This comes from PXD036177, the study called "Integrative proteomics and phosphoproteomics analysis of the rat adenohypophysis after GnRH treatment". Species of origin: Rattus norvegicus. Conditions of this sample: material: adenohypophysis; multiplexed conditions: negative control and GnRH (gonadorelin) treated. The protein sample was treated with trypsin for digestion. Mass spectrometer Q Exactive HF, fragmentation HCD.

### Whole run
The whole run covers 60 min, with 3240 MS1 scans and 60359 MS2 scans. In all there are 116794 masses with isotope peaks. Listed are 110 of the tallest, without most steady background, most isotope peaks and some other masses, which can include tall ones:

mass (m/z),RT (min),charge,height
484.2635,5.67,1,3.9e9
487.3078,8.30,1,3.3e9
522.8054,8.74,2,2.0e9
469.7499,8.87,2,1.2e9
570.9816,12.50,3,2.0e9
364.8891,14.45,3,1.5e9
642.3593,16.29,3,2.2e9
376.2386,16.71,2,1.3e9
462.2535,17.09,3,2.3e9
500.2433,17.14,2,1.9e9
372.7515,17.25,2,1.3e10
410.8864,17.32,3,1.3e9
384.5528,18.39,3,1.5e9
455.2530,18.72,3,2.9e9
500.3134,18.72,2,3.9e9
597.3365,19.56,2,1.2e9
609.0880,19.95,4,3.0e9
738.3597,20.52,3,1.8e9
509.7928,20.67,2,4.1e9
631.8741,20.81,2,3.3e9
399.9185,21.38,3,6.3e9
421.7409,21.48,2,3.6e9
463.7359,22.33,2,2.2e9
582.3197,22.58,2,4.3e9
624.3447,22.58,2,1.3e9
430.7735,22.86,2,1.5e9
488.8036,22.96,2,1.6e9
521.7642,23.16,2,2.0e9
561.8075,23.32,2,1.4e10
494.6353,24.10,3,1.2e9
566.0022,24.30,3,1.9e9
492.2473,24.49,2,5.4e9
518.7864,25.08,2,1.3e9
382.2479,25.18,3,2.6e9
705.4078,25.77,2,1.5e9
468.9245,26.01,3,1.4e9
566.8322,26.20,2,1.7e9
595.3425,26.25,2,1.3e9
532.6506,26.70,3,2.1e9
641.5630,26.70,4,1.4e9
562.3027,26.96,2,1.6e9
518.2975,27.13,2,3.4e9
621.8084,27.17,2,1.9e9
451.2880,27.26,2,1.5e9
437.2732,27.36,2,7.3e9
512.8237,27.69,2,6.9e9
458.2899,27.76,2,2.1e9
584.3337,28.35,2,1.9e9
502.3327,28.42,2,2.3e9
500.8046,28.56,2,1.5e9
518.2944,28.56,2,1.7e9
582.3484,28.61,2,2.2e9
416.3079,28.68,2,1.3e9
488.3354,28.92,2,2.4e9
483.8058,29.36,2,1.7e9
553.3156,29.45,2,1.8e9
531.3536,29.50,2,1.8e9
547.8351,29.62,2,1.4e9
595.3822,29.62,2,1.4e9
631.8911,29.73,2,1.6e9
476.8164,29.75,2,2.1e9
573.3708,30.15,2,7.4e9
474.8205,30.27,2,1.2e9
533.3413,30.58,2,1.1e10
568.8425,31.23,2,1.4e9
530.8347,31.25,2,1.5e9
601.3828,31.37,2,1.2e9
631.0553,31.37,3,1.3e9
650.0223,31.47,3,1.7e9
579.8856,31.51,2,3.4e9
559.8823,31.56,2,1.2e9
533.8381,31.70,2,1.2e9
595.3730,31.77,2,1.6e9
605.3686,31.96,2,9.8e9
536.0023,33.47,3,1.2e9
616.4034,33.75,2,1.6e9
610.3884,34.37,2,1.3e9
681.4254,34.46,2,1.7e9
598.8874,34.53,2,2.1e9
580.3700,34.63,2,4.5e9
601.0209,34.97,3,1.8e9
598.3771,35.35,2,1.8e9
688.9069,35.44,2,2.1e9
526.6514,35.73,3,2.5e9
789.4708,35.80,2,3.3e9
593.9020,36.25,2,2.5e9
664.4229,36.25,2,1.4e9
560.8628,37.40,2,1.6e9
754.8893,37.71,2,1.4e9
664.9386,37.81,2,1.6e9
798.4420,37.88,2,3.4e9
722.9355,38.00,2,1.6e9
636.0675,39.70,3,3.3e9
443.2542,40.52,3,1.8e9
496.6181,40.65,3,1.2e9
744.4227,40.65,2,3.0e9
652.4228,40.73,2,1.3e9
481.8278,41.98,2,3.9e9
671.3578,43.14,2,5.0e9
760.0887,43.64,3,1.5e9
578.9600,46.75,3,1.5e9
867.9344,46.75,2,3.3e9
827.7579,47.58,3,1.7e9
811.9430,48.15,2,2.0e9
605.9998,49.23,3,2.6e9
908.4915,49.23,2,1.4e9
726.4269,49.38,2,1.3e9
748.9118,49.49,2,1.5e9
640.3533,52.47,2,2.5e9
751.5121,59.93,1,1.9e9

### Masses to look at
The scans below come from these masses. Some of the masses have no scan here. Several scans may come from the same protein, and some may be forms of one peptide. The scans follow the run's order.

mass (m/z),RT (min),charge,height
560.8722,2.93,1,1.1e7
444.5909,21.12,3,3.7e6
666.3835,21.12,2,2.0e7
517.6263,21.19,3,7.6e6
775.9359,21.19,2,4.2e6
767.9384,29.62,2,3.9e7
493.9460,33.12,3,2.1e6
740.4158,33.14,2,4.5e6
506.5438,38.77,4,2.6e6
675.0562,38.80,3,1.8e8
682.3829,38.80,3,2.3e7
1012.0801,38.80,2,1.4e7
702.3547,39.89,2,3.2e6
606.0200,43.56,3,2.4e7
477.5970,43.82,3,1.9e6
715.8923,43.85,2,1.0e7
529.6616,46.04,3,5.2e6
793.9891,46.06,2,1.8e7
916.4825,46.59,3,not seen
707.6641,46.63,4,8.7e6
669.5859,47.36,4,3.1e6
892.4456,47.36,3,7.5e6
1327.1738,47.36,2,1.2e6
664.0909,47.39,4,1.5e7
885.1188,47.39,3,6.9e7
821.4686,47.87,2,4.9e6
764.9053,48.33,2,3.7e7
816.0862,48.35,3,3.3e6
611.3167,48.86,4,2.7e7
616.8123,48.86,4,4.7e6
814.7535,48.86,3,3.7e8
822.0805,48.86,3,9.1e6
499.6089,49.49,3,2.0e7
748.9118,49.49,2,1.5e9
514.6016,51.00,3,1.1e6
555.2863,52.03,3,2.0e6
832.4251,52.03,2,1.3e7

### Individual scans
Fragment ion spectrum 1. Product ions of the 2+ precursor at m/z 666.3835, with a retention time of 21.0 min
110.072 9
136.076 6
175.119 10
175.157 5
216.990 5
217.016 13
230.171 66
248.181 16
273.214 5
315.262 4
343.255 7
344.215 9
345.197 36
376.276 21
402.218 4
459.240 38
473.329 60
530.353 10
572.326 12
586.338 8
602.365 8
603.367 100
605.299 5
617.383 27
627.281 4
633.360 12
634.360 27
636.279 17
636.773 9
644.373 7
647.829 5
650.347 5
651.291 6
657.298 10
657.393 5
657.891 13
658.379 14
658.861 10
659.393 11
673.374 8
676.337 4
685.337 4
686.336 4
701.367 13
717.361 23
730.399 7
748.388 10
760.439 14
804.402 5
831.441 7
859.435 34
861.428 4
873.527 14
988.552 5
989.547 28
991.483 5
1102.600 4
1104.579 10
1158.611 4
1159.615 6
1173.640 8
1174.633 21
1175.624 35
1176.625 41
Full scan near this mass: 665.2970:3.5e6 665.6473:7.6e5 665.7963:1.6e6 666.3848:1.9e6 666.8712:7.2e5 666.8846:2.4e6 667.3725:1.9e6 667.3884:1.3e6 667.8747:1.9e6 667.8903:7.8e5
Best match: (+229.16)-NDITGEPK(+229.16) - near certain
Protein: NAD(P)H dehydrogenase [quinone] 1 (Nqo1, P05982)
Peak assignments: 230.171 = intact tag | 344.215 = b1 | 376.276 = y1 | 459.240 = b2 | 473.329 = y2 | 572.326 = b3 | 602.365 = y3 | 659.393 = y4 | 673.374 = b4 | 730.399 = b5 | 760.439 = y5 | 831.441 = a6 | 859.435 = b6 | 873.527 = y6 | 988.552 = y7

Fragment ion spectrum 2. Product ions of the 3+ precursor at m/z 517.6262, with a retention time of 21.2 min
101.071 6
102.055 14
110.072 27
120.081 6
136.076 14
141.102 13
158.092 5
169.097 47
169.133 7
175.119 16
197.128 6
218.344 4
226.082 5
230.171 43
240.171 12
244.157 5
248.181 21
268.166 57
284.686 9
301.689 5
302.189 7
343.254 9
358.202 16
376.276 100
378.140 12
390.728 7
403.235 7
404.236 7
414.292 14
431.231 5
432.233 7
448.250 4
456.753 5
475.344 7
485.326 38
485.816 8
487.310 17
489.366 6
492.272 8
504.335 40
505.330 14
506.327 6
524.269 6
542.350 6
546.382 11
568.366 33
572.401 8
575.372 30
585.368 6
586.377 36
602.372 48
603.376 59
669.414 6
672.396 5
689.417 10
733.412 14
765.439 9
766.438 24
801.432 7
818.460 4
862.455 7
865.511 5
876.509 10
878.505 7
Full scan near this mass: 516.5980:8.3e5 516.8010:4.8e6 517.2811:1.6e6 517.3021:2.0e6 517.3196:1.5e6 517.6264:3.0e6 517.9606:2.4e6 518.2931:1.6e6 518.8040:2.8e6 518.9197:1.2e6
Best match: (+229.16)-IAATM(+15.99)ENAQK(+229.16) - near certain
Protein: Maltose/maltodextrin-binding periplasmic protein (malE, P0AEX9, Escherichia coli)
Peak assignments: 101.071 = Imm-Q | 102.055 = Imm-E | 230.171 = intact tag | 244.157 = y2-17(2+) | 343.254 = b1 | 376.276 = y1 | 414.292 = b2 | 485.326 = b3 | 487.310 = y2-17 | 504.335 = y2 | 568.366 = b4-18 | 575.372 = y3 | 586.377 = b4 | 669.414 = b5-64 | 689.417 = y4 | 733.412 = b5 | 801.432 = y5-17 | 818.460 = y5 | 862.455 = b6

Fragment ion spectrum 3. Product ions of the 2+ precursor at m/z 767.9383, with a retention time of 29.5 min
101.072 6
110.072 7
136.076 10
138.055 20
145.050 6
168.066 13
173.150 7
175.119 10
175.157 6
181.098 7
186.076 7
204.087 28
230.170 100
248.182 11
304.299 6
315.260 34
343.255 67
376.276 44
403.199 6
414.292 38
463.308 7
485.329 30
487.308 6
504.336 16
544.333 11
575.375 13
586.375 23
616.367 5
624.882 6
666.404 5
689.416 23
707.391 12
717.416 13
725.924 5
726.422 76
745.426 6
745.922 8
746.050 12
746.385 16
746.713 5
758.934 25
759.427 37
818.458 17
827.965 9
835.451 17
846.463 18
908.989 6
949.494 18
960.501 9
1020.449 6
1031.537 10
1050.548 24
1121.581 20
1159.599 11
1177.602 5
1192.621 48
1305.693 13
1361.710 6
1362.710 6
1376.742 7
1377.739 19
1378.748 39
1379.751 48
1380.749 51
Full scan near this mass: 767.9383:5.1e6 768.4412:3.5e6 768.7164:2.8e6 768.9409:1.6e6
Compared with scan 2, this peptide measures about 15.99 Da lighter. Recurring here: scan 2's b2, b3, b4, y1, y2, y3, y4 and y5. Moved by the same mass: that scan's b5 to 717.416, b6 to 846.463.
Best match: (+229.16)-IAATMENAQK(+229.16) - near certain
Protein: Maltose/maltodextrin-binding periplasmic protein (malE, P0AEX9, Escherichia coli)
Peak assignments: 101.072 = Imm-Q | 230.170 = intact tag | 315.260 = a1 | 343.255 = b1 | 376.276 = y1 | 414.292 = b2 | 485.329 = b3 | 487.308 = y2-17 | 504.336 = y2 | 575.375 = y3 | 586.375 = b4 | 689.416 = y4 | 717.416 = b5 | 758.934 = parent-18(2+) | 759.427 = parent-17(2+) | 818.458 = y5 | 846.463 = b6 | 949.494 = y6 | 960.501 = b7 | 1031.537 = b8 | 1050.548 = y7 | 1121.581 = y8 | 1159.599 = b9 | 1192.621 = y9

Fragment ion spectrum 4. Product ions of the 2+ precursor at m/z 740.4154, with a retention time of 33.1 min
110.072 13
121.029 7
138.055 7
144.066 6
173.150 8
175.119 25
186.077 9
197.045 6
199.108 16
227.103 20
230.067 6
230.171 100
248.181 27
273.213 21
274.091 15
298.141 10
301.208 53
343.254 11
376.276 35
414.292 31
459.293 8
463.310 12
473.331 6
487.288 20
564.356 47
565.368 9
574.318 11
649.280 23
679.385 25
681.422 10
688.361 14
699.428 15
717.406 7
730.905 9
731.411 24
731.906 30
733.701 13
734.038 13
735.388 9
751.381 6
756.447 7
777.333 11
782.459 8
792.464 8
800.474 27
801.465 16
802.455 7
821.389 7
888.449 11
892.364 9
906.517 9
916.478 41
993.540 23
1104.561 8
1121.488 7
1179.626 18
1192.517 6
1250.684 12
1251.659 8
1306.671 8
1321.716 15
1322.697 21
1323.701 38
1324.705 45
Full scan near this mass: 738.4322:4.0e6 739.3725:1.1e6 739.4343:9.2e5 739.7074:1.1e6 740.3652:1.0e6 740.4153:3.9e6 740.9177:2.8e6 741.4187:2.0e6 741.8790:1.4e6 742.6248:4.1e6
Best match: (+229.16)-AWSNIDTSK(+229.16) - near certain
Protein: Maltose/maltodextrin-binding periplasmic protein (malE, P0AEX9, Escherichia coli)
Peak assignments: 230.171 = intact tag | 273.213 = a1 | 301.208 = b1 | 376.276 = y1 | 459.293 = a2 | 463.310 = y2 | 487.288 = b2 | 564.356 = y3 | 574.318 = b3 | 679.385 = y4 | 688.361 = b4 | 731.411 = parent-18(2+) | 731.906 = parent-17(2+) | 792.464 = y5 | 906.517 = y6 | 916.478 = b6 | 993.540 = y7 | 1104.561 = b8 | 1179.626 = y8

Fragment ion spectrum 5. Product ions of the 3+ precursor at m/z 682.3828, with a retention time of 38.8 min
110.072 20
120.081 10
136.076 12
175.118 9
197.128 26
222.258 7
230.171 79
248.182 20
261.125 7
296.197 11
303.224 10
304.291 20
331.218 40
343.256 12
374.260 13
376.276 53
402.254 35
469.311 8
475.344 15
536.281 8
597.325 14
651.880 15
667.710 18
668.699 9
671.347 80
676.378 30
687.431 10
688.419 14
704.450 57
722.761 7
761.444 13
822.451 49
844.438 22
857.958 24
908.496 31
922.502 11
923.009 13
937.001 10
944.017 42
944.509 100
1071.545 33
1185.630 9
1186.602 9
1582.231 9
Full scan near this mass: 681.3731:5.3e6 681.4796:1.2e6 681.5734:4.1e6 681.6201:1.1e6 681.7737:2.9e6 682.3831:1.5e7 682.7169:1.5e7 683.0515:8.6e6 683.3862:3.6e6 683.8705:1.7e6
Best match: (+229.16)-TAPYVVTGSVDQTVK(+229.16) with a sodium ion in place of a proton (+21.982 Da); the site is not settled - very likely
Protein: Platelet-activating factor acetylhydrolase IB subunit alpha (Pafah1b1, P63004)
Peak assignments: 136.076 = Imm-Y | 230.171 = intact tag | 303.224 = a1 | 331.218 = b1 | 374.260 = a2 | 376.276 = y1 | 402.254 = b2 | 475.344 = y2 | 676.378 = parent-18(3+) | 687.431 = y4-17 | 704.450 = y4 | 761.444 = b5 | 822.451 = y13(2+) | 857.958 = y14(2+) | 1185.630 = y9

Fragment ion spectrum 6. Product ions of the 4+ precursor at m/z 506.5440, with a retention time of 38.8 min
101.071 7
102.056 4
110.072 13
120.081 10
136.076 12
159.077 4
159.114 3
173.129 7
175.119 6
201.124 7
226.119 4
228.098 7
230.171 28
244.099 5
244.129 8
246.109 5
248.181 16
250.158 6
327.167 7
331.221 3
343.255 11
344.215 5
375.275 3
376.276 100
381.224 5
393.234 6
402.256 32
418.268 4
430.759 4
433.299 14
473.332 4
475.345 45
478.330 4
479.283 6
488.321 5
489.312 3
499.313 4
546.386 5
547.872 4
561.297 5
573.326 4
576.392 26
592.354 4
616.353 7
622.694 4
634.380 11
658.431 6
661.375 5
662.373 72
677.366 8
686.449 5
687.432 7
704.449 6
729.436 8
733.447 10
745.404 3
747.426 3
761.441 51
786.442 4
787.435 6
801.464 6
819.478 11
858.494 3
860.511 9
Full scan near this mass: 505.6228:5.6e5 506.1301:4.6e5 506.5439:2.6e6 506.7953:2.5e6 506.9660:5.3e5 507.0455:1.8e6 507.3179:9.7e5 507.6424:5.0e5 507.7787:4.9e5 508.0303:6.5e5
Against scan 5, the neutral mass is about 21.98 Da lighter. The peaks in common include scan 5's b1, b2, b5, y1, y2 and y4.
Best match: (+229.16)-TAPYVVTGSVDQTVK(+229.16) - near certain
Protein: Platelet-activating factor acetylhydrolase IB subunit alpha (Pafah1b1, P63004)
Peak assignments: 101.071 = Imm-Q | 136.076 = Imm-Y | 159.077 = internal TG | 173.129 = internal VT-28 | 201.124 = internal VT | 226.119 = internal GSV-18 | 228.098 = internal TGS-18 | 230.171 = intact tag | 244.129 = internal GSV | 246.109 = internal TGS | 331.221 = b1 | 344.215 = y4-17(2+) | 376.276 = y1 | 402.256 = b2 | 475.345 = y2 | 499.313 = b3 | 573.326 = y9-18(2+) | 576.392 = y3 | 634.380 = a4 | 662.373 = b4 | 687.432 = y4-17 | 704.449 = y4 | 733.447 = a5 | 761.441 = b5 | 801.464 = y5-18 | 819.478 = y5 | 860.511 = b6

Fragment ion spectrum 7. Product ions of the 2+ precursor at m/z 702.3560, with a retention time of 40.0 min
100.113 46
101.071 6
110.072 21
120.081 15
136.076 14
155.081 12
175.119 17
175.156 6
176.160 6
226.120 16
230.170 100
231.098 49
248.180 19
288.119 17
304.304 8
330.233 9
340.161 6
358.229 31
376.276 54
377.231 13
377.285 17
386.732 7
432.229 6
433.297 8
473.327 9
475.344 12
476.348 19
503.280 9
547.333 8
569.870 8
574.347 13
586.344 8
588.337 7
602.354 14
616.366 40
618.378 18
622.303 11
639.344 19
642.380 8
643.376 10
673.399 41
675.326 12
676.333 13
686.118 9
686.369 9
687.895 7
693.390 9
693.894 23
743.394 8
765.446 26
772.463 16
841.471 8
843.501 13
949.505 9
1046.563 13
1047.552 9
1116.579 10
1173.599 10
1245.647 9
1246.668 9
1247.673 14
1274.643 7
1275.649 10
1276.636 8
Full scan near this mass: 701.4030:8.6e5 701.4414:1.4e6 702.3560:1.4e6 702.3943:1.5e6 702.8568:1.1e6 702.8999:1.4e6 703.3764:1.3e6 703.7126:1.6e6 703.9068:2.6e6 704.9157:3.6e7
Best match: (+229.16)-FPQVAATGDGPD - toss-up
Protein: Maltose/maltodextrin-binding periplasmic protein (malE, P0AEX9, Escherichia coli), if the peptide is right
Peak assignments: 101.071 = Imm-Q | 120.081 = Imm-F | 230.170 = intact tag | 231.098 = y2 | 288.119 = y3 | 574.347 = a3 | 602.354 = b3 | 772.463 = b5 | 843.501 = b6 | 1116.579 = b9 | 1173.599 = b10

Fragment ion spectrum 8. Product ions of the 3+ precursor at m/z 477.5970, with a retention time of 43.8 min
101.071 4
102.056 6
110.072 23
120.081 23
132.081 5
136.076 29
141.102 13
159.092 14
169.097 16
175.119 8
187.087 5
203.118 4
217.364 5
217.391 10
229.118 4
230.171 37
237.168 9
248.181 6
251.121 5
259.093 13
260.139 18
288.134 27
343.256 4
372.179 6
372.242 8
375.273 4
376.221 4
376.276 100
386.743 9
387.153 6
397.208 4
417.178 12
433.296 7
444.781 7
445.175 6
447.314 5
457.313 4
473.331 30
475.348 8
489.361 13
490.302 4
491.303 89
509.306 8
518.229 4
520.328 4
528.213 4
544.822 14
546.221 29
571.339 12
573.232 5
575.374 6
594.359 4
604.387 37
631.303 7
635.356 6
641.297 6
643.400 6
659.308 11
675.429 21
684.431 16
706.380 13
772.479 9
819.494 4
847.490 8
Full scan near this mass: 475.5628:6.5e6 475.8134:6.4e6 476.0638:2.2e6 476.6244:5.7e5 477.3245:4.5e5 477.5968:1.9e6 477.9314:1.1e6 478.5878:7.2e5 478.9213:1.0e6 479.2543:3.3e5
Best match: TWEEIPALDK(+229.16) - near certain
Protein: Maltose/maltodextrin-binding periplasmic protein (malE, P0AEX9, Escherichia coli)
Peak assignments: 102.056 = Imm-E | 141.102 = internal PA-28 | 159.092 = Imm-W | 169.097 = internal PA | 229.118 = internal LD | 230.171 = intact tag | 259.093 = internal EE | 260.139 = a2 | 288.134 = b2 | 372.179 = internal EEI | 376.276 = y1 | 386.743 = y5(2+) | 397.208 = internal PALD | 417.178 = b3 | 445.175 = internal WEE | 491.303 = y2 | 518.229 = a4 | 528.213 = b4-18 | 546.221 = b4 | 604.387 = y3 | 641.297 = b5-18 | 659.308 = b5 | 675.429 = y4 | 772.479 = y5

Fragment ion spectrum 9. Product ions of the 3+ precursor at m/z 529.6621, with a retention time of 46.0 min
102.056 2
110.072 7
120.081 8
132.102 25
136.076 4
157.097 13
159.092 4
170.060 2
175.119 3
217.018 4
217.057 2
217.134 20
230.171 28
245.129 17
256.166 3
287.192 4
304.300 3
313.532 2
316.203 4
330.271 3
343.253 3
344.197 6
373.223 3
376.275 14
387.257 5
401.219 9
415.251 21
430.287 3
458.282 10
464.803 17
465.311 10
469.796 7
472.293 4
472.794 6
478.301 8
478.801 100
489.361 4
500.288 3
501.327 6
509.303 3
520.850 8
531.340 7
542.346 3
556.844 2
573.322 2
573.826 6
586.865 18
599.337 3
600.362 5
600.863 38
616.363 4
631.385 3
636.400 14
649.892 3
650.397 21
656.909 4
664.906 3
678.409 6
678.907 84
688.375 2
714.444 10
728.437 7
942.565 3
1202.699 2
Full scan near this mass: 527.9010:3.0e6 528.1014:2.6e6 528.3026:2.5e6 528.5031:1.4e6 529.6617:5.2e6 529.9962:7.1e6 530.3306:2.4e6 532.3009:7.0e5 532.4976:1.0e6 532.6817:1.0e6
Best match: (+229.16)-GQPSK(+229.16)PFVGVL - near certain
Protein: Maltose/maltodextrin-binding periplasmic protein (malE, P0AEX9, Escherichia coli)
Peak assignments: 120.081 = Imm-F | 132.102 = y1 | 157.097 = internal VG | 217.134 = internal PF-28 | 230.171 = intact tag | 245.129 = internal PF | 256.166 = internal VGV | 287.192 = b1 | 344.197 = internal PFV | 387.257 = y4 | 401.219 = internal PFVG | 415.251 = b2 | 469.796 = b5-18(2+) | 478.801 = b5(2+) | 500.288 = internal PFVGV | 586.865 = y9(2+) | 599.337 = b4 | 600.863 = b7(2+) | 631.385 = y6 | 650.397 = b8(2+) | 678.907 = b9(2+) | 728.437 = b10(2+)

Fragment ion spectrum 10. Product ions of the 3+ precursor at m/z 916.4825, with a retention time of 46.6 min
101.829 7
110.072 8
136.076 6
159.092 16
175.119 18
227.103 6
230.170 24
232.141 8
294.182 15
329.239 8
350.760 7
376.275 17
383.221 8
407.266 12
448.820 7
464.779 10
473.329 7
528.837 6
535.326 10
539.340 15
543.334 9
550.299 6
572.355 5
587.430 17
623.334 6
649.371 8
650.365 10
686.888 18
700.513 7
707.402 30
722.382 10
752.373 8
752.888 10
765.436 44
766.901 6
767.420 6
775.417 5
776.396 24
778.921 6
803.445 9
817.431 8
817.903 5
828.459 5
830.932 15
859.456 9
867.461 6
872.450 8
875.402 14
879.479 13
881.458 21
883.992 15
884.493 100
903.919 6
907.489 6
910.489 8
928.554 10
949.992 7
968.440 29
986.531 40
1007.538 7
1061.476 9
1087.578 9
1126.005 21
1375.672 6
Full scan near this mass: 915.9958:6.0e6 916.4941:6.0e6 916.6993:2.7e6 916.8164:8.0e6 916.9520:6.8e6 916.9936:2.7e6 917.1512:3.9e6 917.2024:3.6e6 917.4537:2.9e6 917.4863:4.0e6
Best match: not identified

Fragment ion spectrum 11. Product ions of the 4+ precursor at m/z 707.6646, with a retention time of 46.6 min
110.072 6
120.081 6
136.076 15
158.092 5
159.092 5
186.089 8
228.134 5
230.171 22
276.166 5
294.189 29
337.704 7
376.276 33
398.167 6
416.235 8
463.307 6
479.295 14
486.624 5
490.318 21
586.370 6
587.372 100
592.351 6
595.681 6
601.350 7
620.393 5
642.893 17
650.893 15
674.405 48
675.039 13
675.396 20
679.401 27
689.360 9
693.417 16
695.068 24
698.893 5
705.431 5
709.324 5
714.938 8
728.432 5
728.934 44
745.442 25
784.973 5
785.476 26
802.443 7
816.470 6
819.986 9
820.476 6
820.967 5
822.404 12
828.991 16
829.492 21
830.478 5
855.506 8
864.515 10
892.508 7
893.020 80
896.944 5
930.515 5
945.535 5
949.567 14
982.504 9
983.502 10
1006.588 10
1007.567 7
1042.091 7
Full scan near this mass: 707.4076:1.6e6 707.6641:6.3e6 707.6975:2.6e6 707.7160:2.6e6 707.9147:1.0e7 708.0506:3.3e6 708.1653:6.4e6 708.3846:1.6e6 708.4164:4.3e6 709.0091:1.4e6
Best match: (+229.16)-GQ(+0.98)PSK(+229.16)PFVGVLSAGINAASPNK(+229.16) - near certain
Protein: Maltose/maltodextrin-binding periplasmic protein (malE, P0AEX9, Escherichia coli)
Peak assignments: 120.081 = Imm-F | 158.092 = internal NA-28 | 186.089 = internal NA | 228.134 = internal IN | 230.171 = intact tag | 294.189 = y3(2+) | 337.704 = y4(2+) | 376.276 = y1 | 416.235 = b2 | 479.295 = b5(2+) | 490.318 = y2 | 587.372 = y3 | 592.351 = b7-18(2+) | 601.350 = b7(2+) | 650.893 = b8(2+) | 674.405 = y4 | 679.401 = b9(2+) | 728.934 = b10(2+) | 745.442 = y5 | 785.476 = b11(2+) | 816.470 = y6 | 819.986 = b12-18(2+) | 820.476 = b12-17(2+) | 828.991 = b12(2+) | 829.492 = b12(2+) 13C | 855.506 = b13-18(2+) | 864.515 = b13(2+) | 893.020 = b14(2+) | 930.515 = y7 | 949.567 = b15(2+) | 1006.588 = b16(2+) | 1042.091 = b17(2+)

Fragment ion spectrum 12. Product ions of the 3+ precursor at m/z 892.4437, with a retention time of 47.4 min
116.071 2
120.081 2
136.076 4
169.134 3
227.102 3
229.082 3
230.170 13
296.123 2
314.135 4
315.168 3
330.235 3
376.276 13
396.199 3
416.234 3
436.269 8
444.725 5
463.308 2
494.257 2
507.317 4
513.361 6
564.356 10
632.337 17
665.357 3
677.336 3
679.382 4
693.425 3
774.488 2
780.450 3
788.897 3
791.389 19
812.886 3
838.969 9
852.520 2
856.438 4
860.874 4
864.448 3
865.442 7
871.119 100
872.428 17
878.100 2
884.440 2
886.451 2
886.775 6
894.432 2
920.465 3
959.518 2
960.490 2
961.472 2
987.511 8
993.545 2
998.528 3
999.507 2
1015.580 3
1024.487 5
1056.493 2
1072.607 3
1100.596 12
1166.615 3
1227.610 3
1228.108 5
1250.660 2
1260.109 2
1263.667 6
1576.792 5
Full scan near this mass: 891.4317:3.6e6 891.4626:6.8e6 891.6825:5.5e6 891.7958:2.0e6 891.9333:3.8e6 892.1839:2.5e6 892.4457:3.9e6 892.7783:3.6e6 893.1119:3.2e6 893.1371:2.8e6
Best match: not identified

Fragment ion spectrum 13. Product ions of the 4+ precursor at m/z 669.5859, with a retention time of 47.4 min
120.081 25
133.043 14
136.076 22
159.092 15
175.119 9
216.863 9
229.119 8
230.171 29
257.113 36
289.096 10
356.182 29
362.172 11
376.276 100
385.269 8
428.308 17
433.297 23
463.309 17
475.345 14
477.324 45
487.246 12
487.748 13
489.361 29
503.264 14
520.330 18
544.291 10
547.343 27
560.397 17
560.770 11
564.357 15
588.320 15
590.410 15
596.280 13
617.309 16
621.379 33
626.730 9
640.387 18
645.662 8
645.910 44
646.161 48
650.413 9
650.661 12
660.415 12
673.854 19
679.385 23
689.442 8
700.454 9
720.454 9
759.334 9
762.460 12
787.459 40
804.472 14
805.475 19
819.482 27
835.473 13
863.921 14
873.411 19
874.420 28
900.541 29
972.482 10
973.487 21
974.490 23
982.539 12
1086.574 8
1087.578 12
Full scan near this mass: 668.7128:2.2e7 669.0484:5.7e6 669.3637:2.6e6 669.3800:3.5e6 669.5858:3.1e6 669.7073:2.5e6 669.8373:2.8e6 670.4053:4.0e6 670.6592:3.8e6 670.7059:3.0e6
Best match: (+229.16)-GETAM(+15.99)TINGPWAWSNIDTSK(+229.16) and a sodium ion in place of a proton (+21.982 Da), position not fixed by the fragments - long shot
Protein: Maltose/maltodextrin-binding periplasmic protein (malE, P0AEX9, Escherichia coli), if the peptide is right
Peak assignments: 159.092 = Imm-W | 230.171 = intact tag | 376.276 = y1 | 463.309 = y2 | 564.357 = y3 | 588.320 = b4 | 863.921 = y13(2+)

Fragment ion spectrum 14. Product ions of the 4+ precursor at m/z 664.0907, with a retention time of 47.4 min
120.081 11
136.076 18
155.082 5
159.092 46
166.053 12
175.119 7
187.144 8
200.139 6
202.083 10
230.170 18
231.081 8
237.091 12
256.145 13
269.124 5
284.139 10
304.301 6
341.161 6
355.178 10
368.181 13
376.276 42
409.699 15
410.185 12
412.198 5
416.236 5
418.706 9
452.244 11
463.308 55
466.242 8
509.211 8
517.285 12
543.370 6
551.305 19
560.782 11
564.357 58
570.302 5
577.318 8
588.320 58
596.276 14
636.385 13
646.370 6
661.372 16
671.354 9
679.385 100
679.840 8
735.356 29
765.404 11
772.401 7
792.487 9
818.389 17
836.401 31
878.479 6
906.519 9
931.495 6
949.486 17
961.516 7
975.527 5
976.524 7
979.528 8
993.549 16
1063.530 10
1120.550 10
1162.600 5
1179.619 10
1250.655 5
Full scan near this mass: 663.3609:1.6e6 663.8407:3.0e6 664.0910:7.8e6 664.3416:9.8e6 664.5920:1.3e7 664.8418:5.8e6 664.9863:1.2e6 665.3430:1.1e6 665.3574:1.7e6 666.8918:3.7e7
Compared with scan 4, the neutral mass is about 1173.52 Da heavier. The peaks in common include that scan's y1, y2, y3, y4, y6, y7 and y8.
Best match: (+229.16)-GETAM(+15.99)TINGPWAWSNIDTSK(+229.16) - near certain
Protein: Maltose/maltodextrin-binding periplasmic protein (malE, P0AEX9, Escherichia coli)
Peak assignments: 155.082 = internal GP | 159.092 = Imm-W | 202.083 = internal SN | 230.170 = intact tag | 256.145 = internal PW-28 | 269.124 = internal NGP | 284.139 = internal PW | 341.161 = internal GPW | 355.178 = internal PWA | 376.276 = y1 | 412.198 = internal GPWA | 416.236 = b2 | 463.308 = y2 | 517.285 = b3 | 564.357 = y3 | 570.302 = b4-18 | 588.320 = b4 | 661.372 = y4-18 | 671.354 = b5-64 | 679.385 = y4 | 735.356 = b5 | 772.401 = b6-64 | 818.389 = b6-18 | 836.401 = b6 | 906.519 = y6 | 949.486 = b7 | 975.527 = y7-18 | 976.524 = y7-17 | 993.549 = y7 | 1063.530 = b8 | 1120.550 = b9 | 1162.600 = y8-17 | 1179.619 = y8 | 1250.655 = y9

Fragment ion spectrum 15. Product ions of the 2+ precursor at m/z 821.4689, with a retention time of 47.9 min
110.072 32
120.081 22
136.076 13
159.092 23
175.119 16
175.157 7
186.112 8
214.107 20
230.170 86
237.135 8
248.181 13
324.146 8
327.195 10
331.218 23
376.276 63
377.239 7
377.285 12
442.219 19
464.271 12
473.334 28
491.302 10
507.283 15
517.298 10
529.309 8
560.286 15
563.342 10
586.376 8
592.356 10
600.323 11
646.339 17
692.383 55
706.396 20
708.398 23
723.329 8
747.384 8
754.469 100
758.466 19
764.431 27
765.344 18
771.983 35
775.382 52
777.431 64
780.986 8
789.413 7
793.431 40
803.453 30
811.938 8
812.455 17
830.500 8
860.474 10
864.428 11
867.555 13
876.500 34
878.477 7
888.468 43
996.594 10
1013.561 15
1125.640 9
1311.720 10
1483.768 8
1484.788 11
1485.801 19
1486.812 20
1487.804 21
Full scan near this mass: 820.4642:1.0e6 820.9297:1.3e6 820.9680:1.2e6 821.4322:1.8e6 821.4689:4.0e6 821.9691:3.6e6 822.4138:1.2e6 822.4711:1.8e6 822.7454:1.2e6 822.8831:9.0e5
Best match: (+229.16)-TWEEIPALD(-18.01)K(+229.16) - toss-up
Protein: Maltose/maltodextrin-binding periplasmic protein (malE, P0AEX9, Escherichia coli), if the peptide is right
Peak assignments: 159.092 = Imm-W | 230.170 = intact tag | 331.218 = b1 | 376.276 = y1 | 517.298 = b2 | 586.376 = y3 | 646.339 = b3 | 747.384 = a4 | 754.469 = y5 | 775.382 = b4 | 812.455 = parent-18(2+) | 860.474 = a5 | 867.555 = y6 | 888.468 = b5 | 996.594 = y7 | 1125.640 = y8 | 1311.720 = y9

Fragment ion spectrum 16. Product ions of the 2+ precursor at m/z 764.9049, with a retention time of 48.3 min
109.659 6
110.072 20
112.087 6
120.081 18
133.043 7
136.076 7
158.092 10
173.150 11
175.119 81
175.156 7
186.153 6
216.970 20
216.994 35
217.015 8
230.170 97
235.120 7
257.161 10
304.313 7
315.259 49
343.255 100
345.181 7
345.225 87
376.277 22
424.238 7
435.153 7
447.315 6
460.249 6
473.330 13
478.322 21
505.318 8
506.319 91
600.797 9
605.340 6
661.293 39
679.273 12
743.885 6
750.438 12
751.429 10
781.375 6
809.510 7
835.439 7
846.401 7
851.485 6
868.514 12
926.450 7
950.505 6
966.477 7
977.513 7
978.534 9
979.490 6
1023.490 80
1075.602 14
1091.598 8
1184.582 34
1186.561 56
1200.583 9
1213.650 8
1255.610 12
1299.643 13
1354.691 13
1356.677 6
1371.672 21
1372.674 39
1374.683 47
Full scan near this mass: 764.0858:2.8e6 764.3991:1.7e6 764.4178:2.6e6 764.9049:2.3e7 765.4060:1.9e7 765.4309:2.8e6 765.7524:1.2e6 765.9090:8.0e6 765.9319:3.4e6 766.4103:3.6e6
Best match: (+229.16)-LYPFTW(+31.99)DAVR - very likely
Protein: Maltose/maltodextrin-binding periplasmic protein (malE, P0AEX9, Escherichia coli)
Peak assignments: 112.087 = Imm-R-17 | 120.081 = Imm-F | 136.076 = Imm-Y | 158.092 = y1-17 | 175.119 = y1 | 230.170 = intact tag | 257.161 = y2-17 | 315.259 = a1 | 343.255 = b1 | 345.225 = y3 | 435.153 = internal TW(+31.99)D | 460.249 = y4 | 478.322 = a2 | 506.319 = b2 | 661.293 = y5-17 | 679.273 = internal PFTW(+31.99)D | 750.438 = b4 | 851.485 = b5 | 1023.490 = y8 | 1184.582 = b7 | 1186.561 = y9 | 1255.610 = b8 | 1354.691 = b9

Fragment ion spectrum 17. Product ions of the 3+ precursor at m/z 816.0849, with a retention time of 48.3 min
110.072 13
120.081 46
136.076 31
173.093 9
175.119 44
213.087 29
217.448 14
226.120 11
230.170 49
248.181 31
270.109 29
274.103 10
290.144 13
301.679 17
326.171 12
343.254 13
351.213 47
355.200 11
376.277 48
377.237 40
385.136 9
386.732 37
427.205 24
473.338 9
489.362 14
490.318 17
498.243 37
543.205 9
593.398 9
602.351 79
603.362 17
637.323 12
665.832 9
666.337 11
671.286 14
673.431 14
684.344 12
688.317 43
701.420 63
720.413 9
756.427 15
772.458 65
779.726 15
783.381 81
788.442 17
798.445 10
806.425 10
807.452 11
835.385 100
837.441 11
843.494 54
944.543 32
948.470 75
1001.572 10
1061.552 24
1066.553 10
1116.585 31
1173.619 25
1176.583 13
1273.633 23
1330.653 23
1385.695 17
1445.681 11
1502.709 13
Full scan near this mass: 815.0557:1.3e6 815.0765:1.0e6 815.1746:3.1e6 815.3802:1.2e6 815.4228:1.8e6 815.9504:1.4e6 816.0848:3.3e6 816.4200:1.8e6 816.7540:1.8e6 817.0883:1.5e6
Best match: (+229.16)-FPQVAATGDGPDIIFW(+3.99)AHDR - very likely
Protein: Maltose/maltodextrin-binding periplasmic protein (malE, P0AEX9, Escherichia coli)
Peak assignments: 110.072 = Imm-H | 120.081 = Imm-F | 173.093 = internal AT | 175.119 = y1 | 213.087 = internal PD | 226.120 = internal PQ | 230.170 = intact tag | 270.109 = internal DGP | 274.103 = internal TGD | 290.144 = y2 | 326.171 = internal PDI | 377.237 = b1 | 385.136 = internal DGPD | 427.205 = y3 | 498.243 = y4 | 602.351 = b3 | 637.323 = y10(2+) | 665.832 = y11(2+) | 666.337 = y11(2+) 13C | 671.286 = y5-17 | 688.317 = y5 | 701.420 = b4 | 772.458 = b5 | 835.385 = y6 | 843.494 = b6 | 944.543 = b7 | 948.470 = y7 | 1001.572 = b8 | 1061.552 = y8 | 1116.585 = b9 | 1173.619 = b10 | 1176.583 = y9 | 1273.633 = y10 | 1330.653 = y11 | 1385.695 = b12 | 1445.681 = y12 | 1502.709 = y13

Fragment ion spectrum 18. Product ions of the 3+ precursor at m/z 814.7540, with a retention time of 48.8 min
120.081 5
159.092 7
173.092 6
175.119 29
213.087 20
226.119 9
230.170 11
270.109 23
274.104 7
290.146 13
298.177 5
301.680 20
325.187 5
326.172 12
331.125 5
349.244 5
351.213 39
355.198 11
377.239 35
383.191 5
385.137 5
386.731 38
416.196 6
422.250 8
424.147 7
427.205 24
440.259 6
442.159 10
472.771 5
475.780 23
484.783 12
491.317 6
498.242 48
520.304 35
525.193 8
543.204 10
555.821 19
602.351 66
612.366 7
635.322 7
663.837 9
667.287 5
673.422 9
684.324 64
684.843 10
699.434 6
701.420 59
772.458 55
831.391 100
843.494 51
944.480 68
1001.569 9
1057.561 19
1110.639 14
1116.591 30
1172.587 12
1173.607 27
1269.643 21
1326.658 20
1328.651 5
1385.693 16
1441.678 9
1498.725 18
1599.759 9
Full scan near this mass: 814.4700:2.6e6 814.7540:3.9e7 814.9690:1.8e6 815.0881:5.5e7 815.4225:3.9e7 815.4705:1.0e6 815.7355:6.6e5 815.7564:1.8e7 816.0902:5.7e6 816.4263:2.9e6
Against scan 17, the neutral mass is about 3.99 Da lighter. The peaks in common include scan 17's b8, b9, b10, b12, y1, y2, y3 and y4. Moved by the same mass: that scan's y5 to 684.324, y6 to 831.391, y7 to 944.480, y8 to 1057.561, y9 to 1172.587.
Best match: (+229.16)-FPQVAATGDGPDIIFWAHDR - near certain
Protein: Maltose/maltodextrin-binding periplasmic protein (malE, P0AEX9, Escherichia coli)
Peak assignments: 120.081 = Imm-F | 159.092 = Imm-W | 173.092 = internal AT | 175.119 = y1 | 213.087 = internal PD | 226.119 = internal PQ | 230.170 = intact tag | 270.109 = internal DGP | 274.104 = internal TGD | 290.146 = y2 | 325.187 = internal PQV | 326.172 = internal PDI | 331.125 = internal TGDG | 349.244 = a1 | 377.239 = b1 | 383.191 = internal GPDI | 385.137 = internal DGPD | 416.196 = y6(2+) | 427.205 = y3 | 498.242 = y4 | 602.351 = b3 | 635.322 = y10(2+) | 663.837 = y11(2+) | 673.422 = a4 | 684.324 = y5 | 701.420 = b4 | 772.458 = b5 | 831.391 = y6 | 843.494 = b6 | 944.480 = y7 | 1001.569 = b8 | 1057.561 = y8 | 1116.591 = b9 | 1172.587 = y9 | 1173.607 = b10 | 1269.643 = y10 | 1326.658 = y11 | 1385.693 = b12 | 1441.678 = y12 | 1599.759 = y14

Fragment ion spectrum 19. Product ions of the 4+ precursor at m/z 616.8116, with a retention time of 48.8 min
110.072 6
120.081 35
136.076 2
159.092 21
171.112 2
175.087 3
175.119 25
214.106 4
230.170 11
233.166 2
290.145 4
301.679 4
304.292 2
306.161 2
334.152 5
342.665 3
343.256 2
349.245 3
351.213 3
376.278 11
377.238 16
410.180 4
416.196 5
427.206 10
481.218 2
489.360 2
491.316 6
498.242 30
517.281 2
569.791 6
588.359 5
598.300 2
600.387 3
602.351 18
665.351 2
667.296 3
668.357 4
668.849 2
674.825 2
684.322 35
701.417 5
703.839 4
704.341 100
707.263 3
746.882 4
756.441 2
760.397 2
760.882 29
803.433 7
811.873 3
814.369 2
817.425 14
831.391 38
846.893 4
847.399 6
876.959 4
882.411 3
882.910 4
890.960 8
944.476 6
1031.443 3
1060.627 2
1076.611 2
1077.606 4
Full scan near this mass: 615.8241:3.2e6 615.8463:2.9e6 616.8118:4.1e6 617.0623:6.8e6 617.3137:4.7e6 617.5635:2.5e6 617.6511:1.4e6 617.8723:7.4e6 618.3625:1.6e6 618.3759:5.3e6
Compared with scan 18, the neutral mass is about 21.98 Da heavier. Shared peaks include that scan's y1, y2, y3, y4, y5, y6, y6(2+) and y7. Moved by the same mass, divided by the ion's charge: scan 18's y11(2+) to 674.825.
Best match: (+229.16)-FPQVAATGDGPDIIFWAHDR and a sodium ion in place of a proton (+21.982 Da), position not fixed by the fragments - very likely
Protein: Maltose/maltodextrin-binding periplasmic protein (malE, P0AEX9, Escherichia coli)
Peak assignments: 110.072 = Imm-H | 120.081 = Imm-F | 159.092 = Imm-W | 171.112 = internal VA | 175.119 = y1 | 214.106 = y3(2+) | 230.170 = intact tag | 290.145 = y2 | 334.152 = y5-17(2+) | 342.665 = y5(2+) | 349.245 = a1 | 377.238 = b1 | 410.180 = y3-17 | 416.196 = y6(2+) | 427.206 = y3 | 481.218 = y4-17 | 498.242 = y4 | 602.351 = b3 | 667.296 = y5-17 | 674.825 = y11(2+) | 684.322 = y5 | 701.417 = b4 | 814.369 = y6-17 | 831.391 = y6 | 846.893 = y15(2+) | 847.399 = y15(2+) 13C | 882.411 = y16(2+) | 882.910 = y16(2+) 13C | 944.476 = y7

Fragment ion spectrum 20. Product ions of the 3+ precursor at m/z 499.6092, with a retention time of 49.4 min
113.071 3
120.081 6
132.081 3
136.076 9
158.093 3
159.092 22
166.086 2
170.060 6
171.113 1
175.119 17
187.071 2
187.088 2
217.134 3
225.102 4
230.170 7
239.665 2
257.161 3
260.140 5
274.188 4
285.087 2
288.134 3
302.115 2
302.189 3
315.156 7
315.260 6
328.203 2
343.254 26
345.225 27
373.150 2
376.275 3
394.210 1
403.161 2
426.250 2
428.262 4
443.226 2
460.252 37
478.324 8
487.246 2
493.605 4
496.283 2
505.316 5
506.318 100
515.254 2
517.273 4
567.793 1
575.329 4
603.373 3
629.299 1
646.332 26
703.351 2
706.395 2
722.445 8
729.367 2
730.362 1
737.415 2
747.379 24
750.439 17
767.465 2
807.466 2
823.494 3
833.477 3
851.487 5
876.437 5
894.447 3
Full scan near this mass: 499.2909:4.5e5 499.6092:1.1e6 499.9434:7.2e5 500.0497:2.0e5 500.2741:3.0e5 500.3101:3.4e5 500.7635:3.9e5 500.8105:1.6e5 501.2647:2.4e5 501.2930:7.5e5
Relative to scan 16, this peptide measures about 31.99 Da lighter. Shared peaks include that scan's b1, b2, b4, b5, y1, y3 and y4.
Best match: (+229.16)-LYPFTWDAVR - near certain
Protein: Maltose/maltodextrin-binding periplasmic protein (malE, P0AEX9, Escherichia coli)
Peak assignments: 120.081 = Imm-F | 136.076 = Imm-Y | 158.093 = y1-17 | 159.092 = Imm-W | 171.113 = internal AV | 175.119 = y1 | 187.071 = internal DA | 230.170 = intact tag | 257.161 = y2-17 | 260.140 = internal TW-28 | 274.188 = y2 | 288.134 = internal TW | 302.115 = internal WD | 315.156 = y5-17(2+) | 315.260 = a1 | 343.254 = b1 | 345.225 = y3 | 373.150 = internal WDA | 403.161 = internal TWD | 443.226 = y4-17 | 460.252 = y4 | 478.324 = a2 | 487.246 = y8-18(2+) | 493.605 = parent-18(3+) | 506.318 = b2 | 603.373 = b3 | 629.299 = y5-17 | 646.332 = y5 | 722.445 = a4 | 729.367 = y6-18 | 747.379 = y6 | 750.439 = b4 | 823.494 = a5 | 833.477 = b5-18 | 851.487 = b5 | 876.437 = y7-18 | 894.447 = y7

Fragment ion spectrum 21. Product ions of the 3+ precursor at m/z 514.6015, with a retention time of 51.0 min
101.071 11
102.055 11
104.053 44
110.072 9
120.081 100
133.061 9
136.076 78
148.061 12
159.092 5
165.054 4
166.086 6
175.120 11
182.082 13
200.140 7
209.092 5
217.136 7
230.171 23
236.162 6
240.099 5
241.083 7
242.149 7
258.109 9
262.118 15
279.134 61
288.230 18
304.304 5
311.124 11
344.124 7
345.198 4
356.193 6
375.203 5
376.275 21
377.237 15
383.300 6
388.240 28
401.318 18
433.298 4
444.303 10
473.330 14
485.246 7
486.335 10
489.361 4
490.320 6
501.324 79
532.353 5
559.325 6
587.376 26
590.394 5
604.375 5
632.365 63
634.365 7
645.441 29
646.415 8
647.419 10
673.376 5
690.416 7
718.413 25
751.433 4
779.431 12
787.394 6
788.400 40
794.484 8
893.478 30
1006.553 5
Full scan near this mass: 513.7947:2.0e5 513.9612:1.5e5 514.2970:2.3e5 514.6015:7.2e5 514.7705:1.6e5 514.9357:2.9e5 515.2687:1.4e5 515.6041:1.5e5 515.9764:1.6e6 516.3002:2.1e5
Best match: (+229.16)-SALMFNLQEPY - near certain
Protein: Maltose/maltodextrin-binding periplasmic protein (malE, P0AEX9, Escherichia coli)
Peak assignments: 101.071 = Imm-Q | 102.055 = Imm-E | 104.053 = Imm-M | 120.081 = Imm-F | 136.076 = Imm-Y | 182.082 = y1 | 230.171 = intact tag | 240.099 = internal QE-18 | 242.149 = internal LQ | 258.109 = internal QE | 262.118 = internal FN | 279.134 = y2 | 356.193 = internal NLQ | 375.203 = internal FNL | 388.240 = b2 | 473.330 = a3 | 501.324 = b3 | 632.365 = b4 | 751.433 = a5 | 779.431 = b5 | 893.478 = b6 | 1006.553 = b7

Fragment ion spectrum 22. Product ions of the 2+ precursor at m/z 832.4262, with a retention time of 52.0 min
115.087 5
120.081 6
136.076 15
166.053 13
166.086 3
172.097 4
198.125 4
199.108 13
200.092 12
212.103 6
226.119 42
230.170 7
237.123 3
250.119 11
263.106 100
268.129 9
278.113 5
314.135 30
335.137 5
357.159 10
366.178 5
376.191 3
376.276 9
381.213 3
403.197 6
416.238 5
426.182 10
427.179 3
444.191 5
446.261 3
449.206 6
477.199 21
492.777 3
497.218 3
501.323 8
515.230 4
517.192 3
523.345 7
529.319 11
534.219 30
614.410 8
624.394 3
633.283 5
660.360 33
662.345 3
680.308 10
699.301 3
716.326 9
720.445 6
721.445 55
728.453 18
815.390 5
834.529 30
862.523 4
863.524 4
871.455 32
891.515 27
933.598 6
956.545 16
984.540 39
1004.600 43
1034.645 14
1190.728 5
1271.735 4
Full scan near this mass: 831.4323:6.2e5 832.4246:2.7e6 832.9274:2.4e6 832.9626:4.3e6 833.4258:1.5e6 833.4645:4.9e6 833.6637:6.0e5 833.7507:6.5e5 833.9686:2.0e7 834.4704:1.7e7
Best match: (+229.16)-GEIMPNIPQMSAF - near certain
Protein: Maltose/maltodextrin-binding periplasmic protein (malE, P0AEX9, Escherichia coli)
Peak assignments: 120.081 = Imm-F | 166.086 = y1 | 230.170 = intact tag | 237.123 = y2 | 416.238 = b2 | 501.323 = a3 | 529.319 = b3 | 660.360 = b4 | 680.308 = y6 | 871.455 = b6 | 956.545 = a7 | 984.540 = b7

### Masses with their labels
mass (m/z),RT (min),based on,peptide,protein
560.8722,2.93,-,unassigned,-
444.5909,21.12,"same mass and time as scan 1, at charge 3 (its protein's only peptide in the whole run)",(+229.16)-NDITGEPK(+229.16),Nqo1 (rests on one peptide)
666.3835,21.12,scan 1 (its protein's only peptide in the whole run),(+229.16)-NDITGEPK(+229.16),Nqo1 (rests on one peptide)
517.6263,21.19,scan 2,(+229.16)-IAATM(+15.99)ENAQK(+229.16),malE
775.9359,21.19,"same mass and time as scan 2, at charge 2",(+229.16)-IAATM(+15.99)ENAQK(+229.16),malE
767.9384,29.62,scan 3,(+229.16)-IAATMENAQK(+229.16),malE
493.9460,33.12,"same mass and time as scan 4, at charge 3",(+229.16)-AWSNIDTSK(+229.16),malE
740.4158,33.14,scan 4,(+229.16)-AWSNIDTSK(+229.16),malE
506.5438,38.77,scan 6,(+229.16)-TAPYVVTGSVDQTVK(+229.16),Pafah1b1
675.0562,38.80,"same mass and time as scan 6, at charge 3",(+229.16)-TAPYVVTGSVDQTVK(+229.16),Pafah1b1
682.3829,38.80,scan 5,"(+229.16)-TAPYVVTGSVDQTVK(+229.16) and a sodium ion in place of a proton (+21.982 Da), position not fixed by the fragments",Pafah1b1
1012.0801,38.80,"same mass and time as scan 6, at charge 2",(+229.16)-TAPYVVTGSVDQTVK(+229.16),Pafah1b1
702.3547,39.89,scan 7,(+229.16)-FPQVAATGDGPD (uncertain),"malE, if the peptide is right"
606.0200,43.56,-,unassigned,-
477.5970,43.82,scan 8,TWEEIPALDK(+229.16),malE
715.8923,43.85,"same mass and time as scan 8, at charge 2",TWEEIPALDK(+229.16),malE
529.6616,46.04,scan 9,(+229.16)-GQPSK(+229.16)PFVGVL,malE
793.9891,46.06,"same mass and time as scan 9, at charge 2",(+229.16)-GQPSK(+229.16)PFVGVL,malE
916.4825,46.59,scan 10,unassigned,-
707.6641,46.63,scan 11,(+229.16)-GQ(+0.98)PSK(+229.16)PFVGVLSAGINAASPNK(+229.16),malE
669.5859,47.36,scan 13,"(+229.16)-GETAM(+15.99)TINGPWAWSNIDTSK(+229.16) plus a sodium ion in place of a proton (+21.982 Da), site not determined (only a guess)","malE, if the peptide is right"
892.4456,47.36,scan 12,unassigned,-
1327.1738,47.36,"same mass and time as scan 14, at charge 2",(+229.16)-GETAM(+15.99)TINGPWAWSNIDTSK(+229.16),malE
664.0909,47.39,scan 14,(+229.16)-GETAM(+15.99)TINGPWAWSNIDTSK(+229.16),malE
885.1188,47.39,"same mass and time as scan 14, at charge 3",(+229.16)-GETAM(+15.99)TINGPWAWSNIDTSK(+229.16),malE
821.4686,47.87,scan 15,(+229.16)-TWEEIPALD(-18.01)K(+229.16) (uncertain),"malE, if the peptide is right"
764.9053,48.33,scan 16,(+229.16)-LYPFTW(+31.99)DAVR,malE
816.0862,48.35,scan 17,(+229.16)-FPQVAATGDGPDIIFW(+3.99)AHDR,malE
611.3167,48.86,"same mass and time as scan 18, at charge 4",(+229.16)-FPQVAATGDGPDIIFWAHDR,malE
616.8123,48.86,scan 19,"(+229.16)-FPQVAATGDGPDIIFWAHDR and a sodium ion in place of a proton (+21.982 Da), position not fixed by the fragments",malE
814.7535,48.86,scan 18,(+229.16)-FPQVAATGDGPDIIFWAHDR,malE
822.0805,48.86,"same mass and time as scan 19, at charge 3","(+229.16)-FPQVAATGDGPDIIFWAHDR plus a sodium ion in place of a proton (+21.982 Da), site not determined",malE
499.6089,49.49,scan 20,(+229.16)-LYPFTWDAVR,malE
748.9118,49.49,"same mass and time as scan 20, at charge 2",(+229.16)-LYPFTWDAVR,malE
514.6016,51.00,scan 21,(+229.16)-SALMFNLQEPY,malE
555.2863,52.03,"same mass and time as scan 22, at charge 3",(+229.16)-GEIMPNIPQMSAF,malE
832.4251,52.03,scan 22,(+229.16)-GEIMPNIPQMSAF,malE

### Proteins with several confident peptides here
- Scans 2, 3, 4, 8, 9, 11, 14, 16, 17, 18, 19, 20, 21 and 22: 10 peptides of Maltose/maltodextrin-binding periplasmic protein (malE, P0AEX9, Escherichia coli). These scans cover residues 73-92, 115-124, 154-163, 171-181, 246-265, 278-299 and 343-365 of its 396 residues. Scans 7, 13 and 15 may belong here too.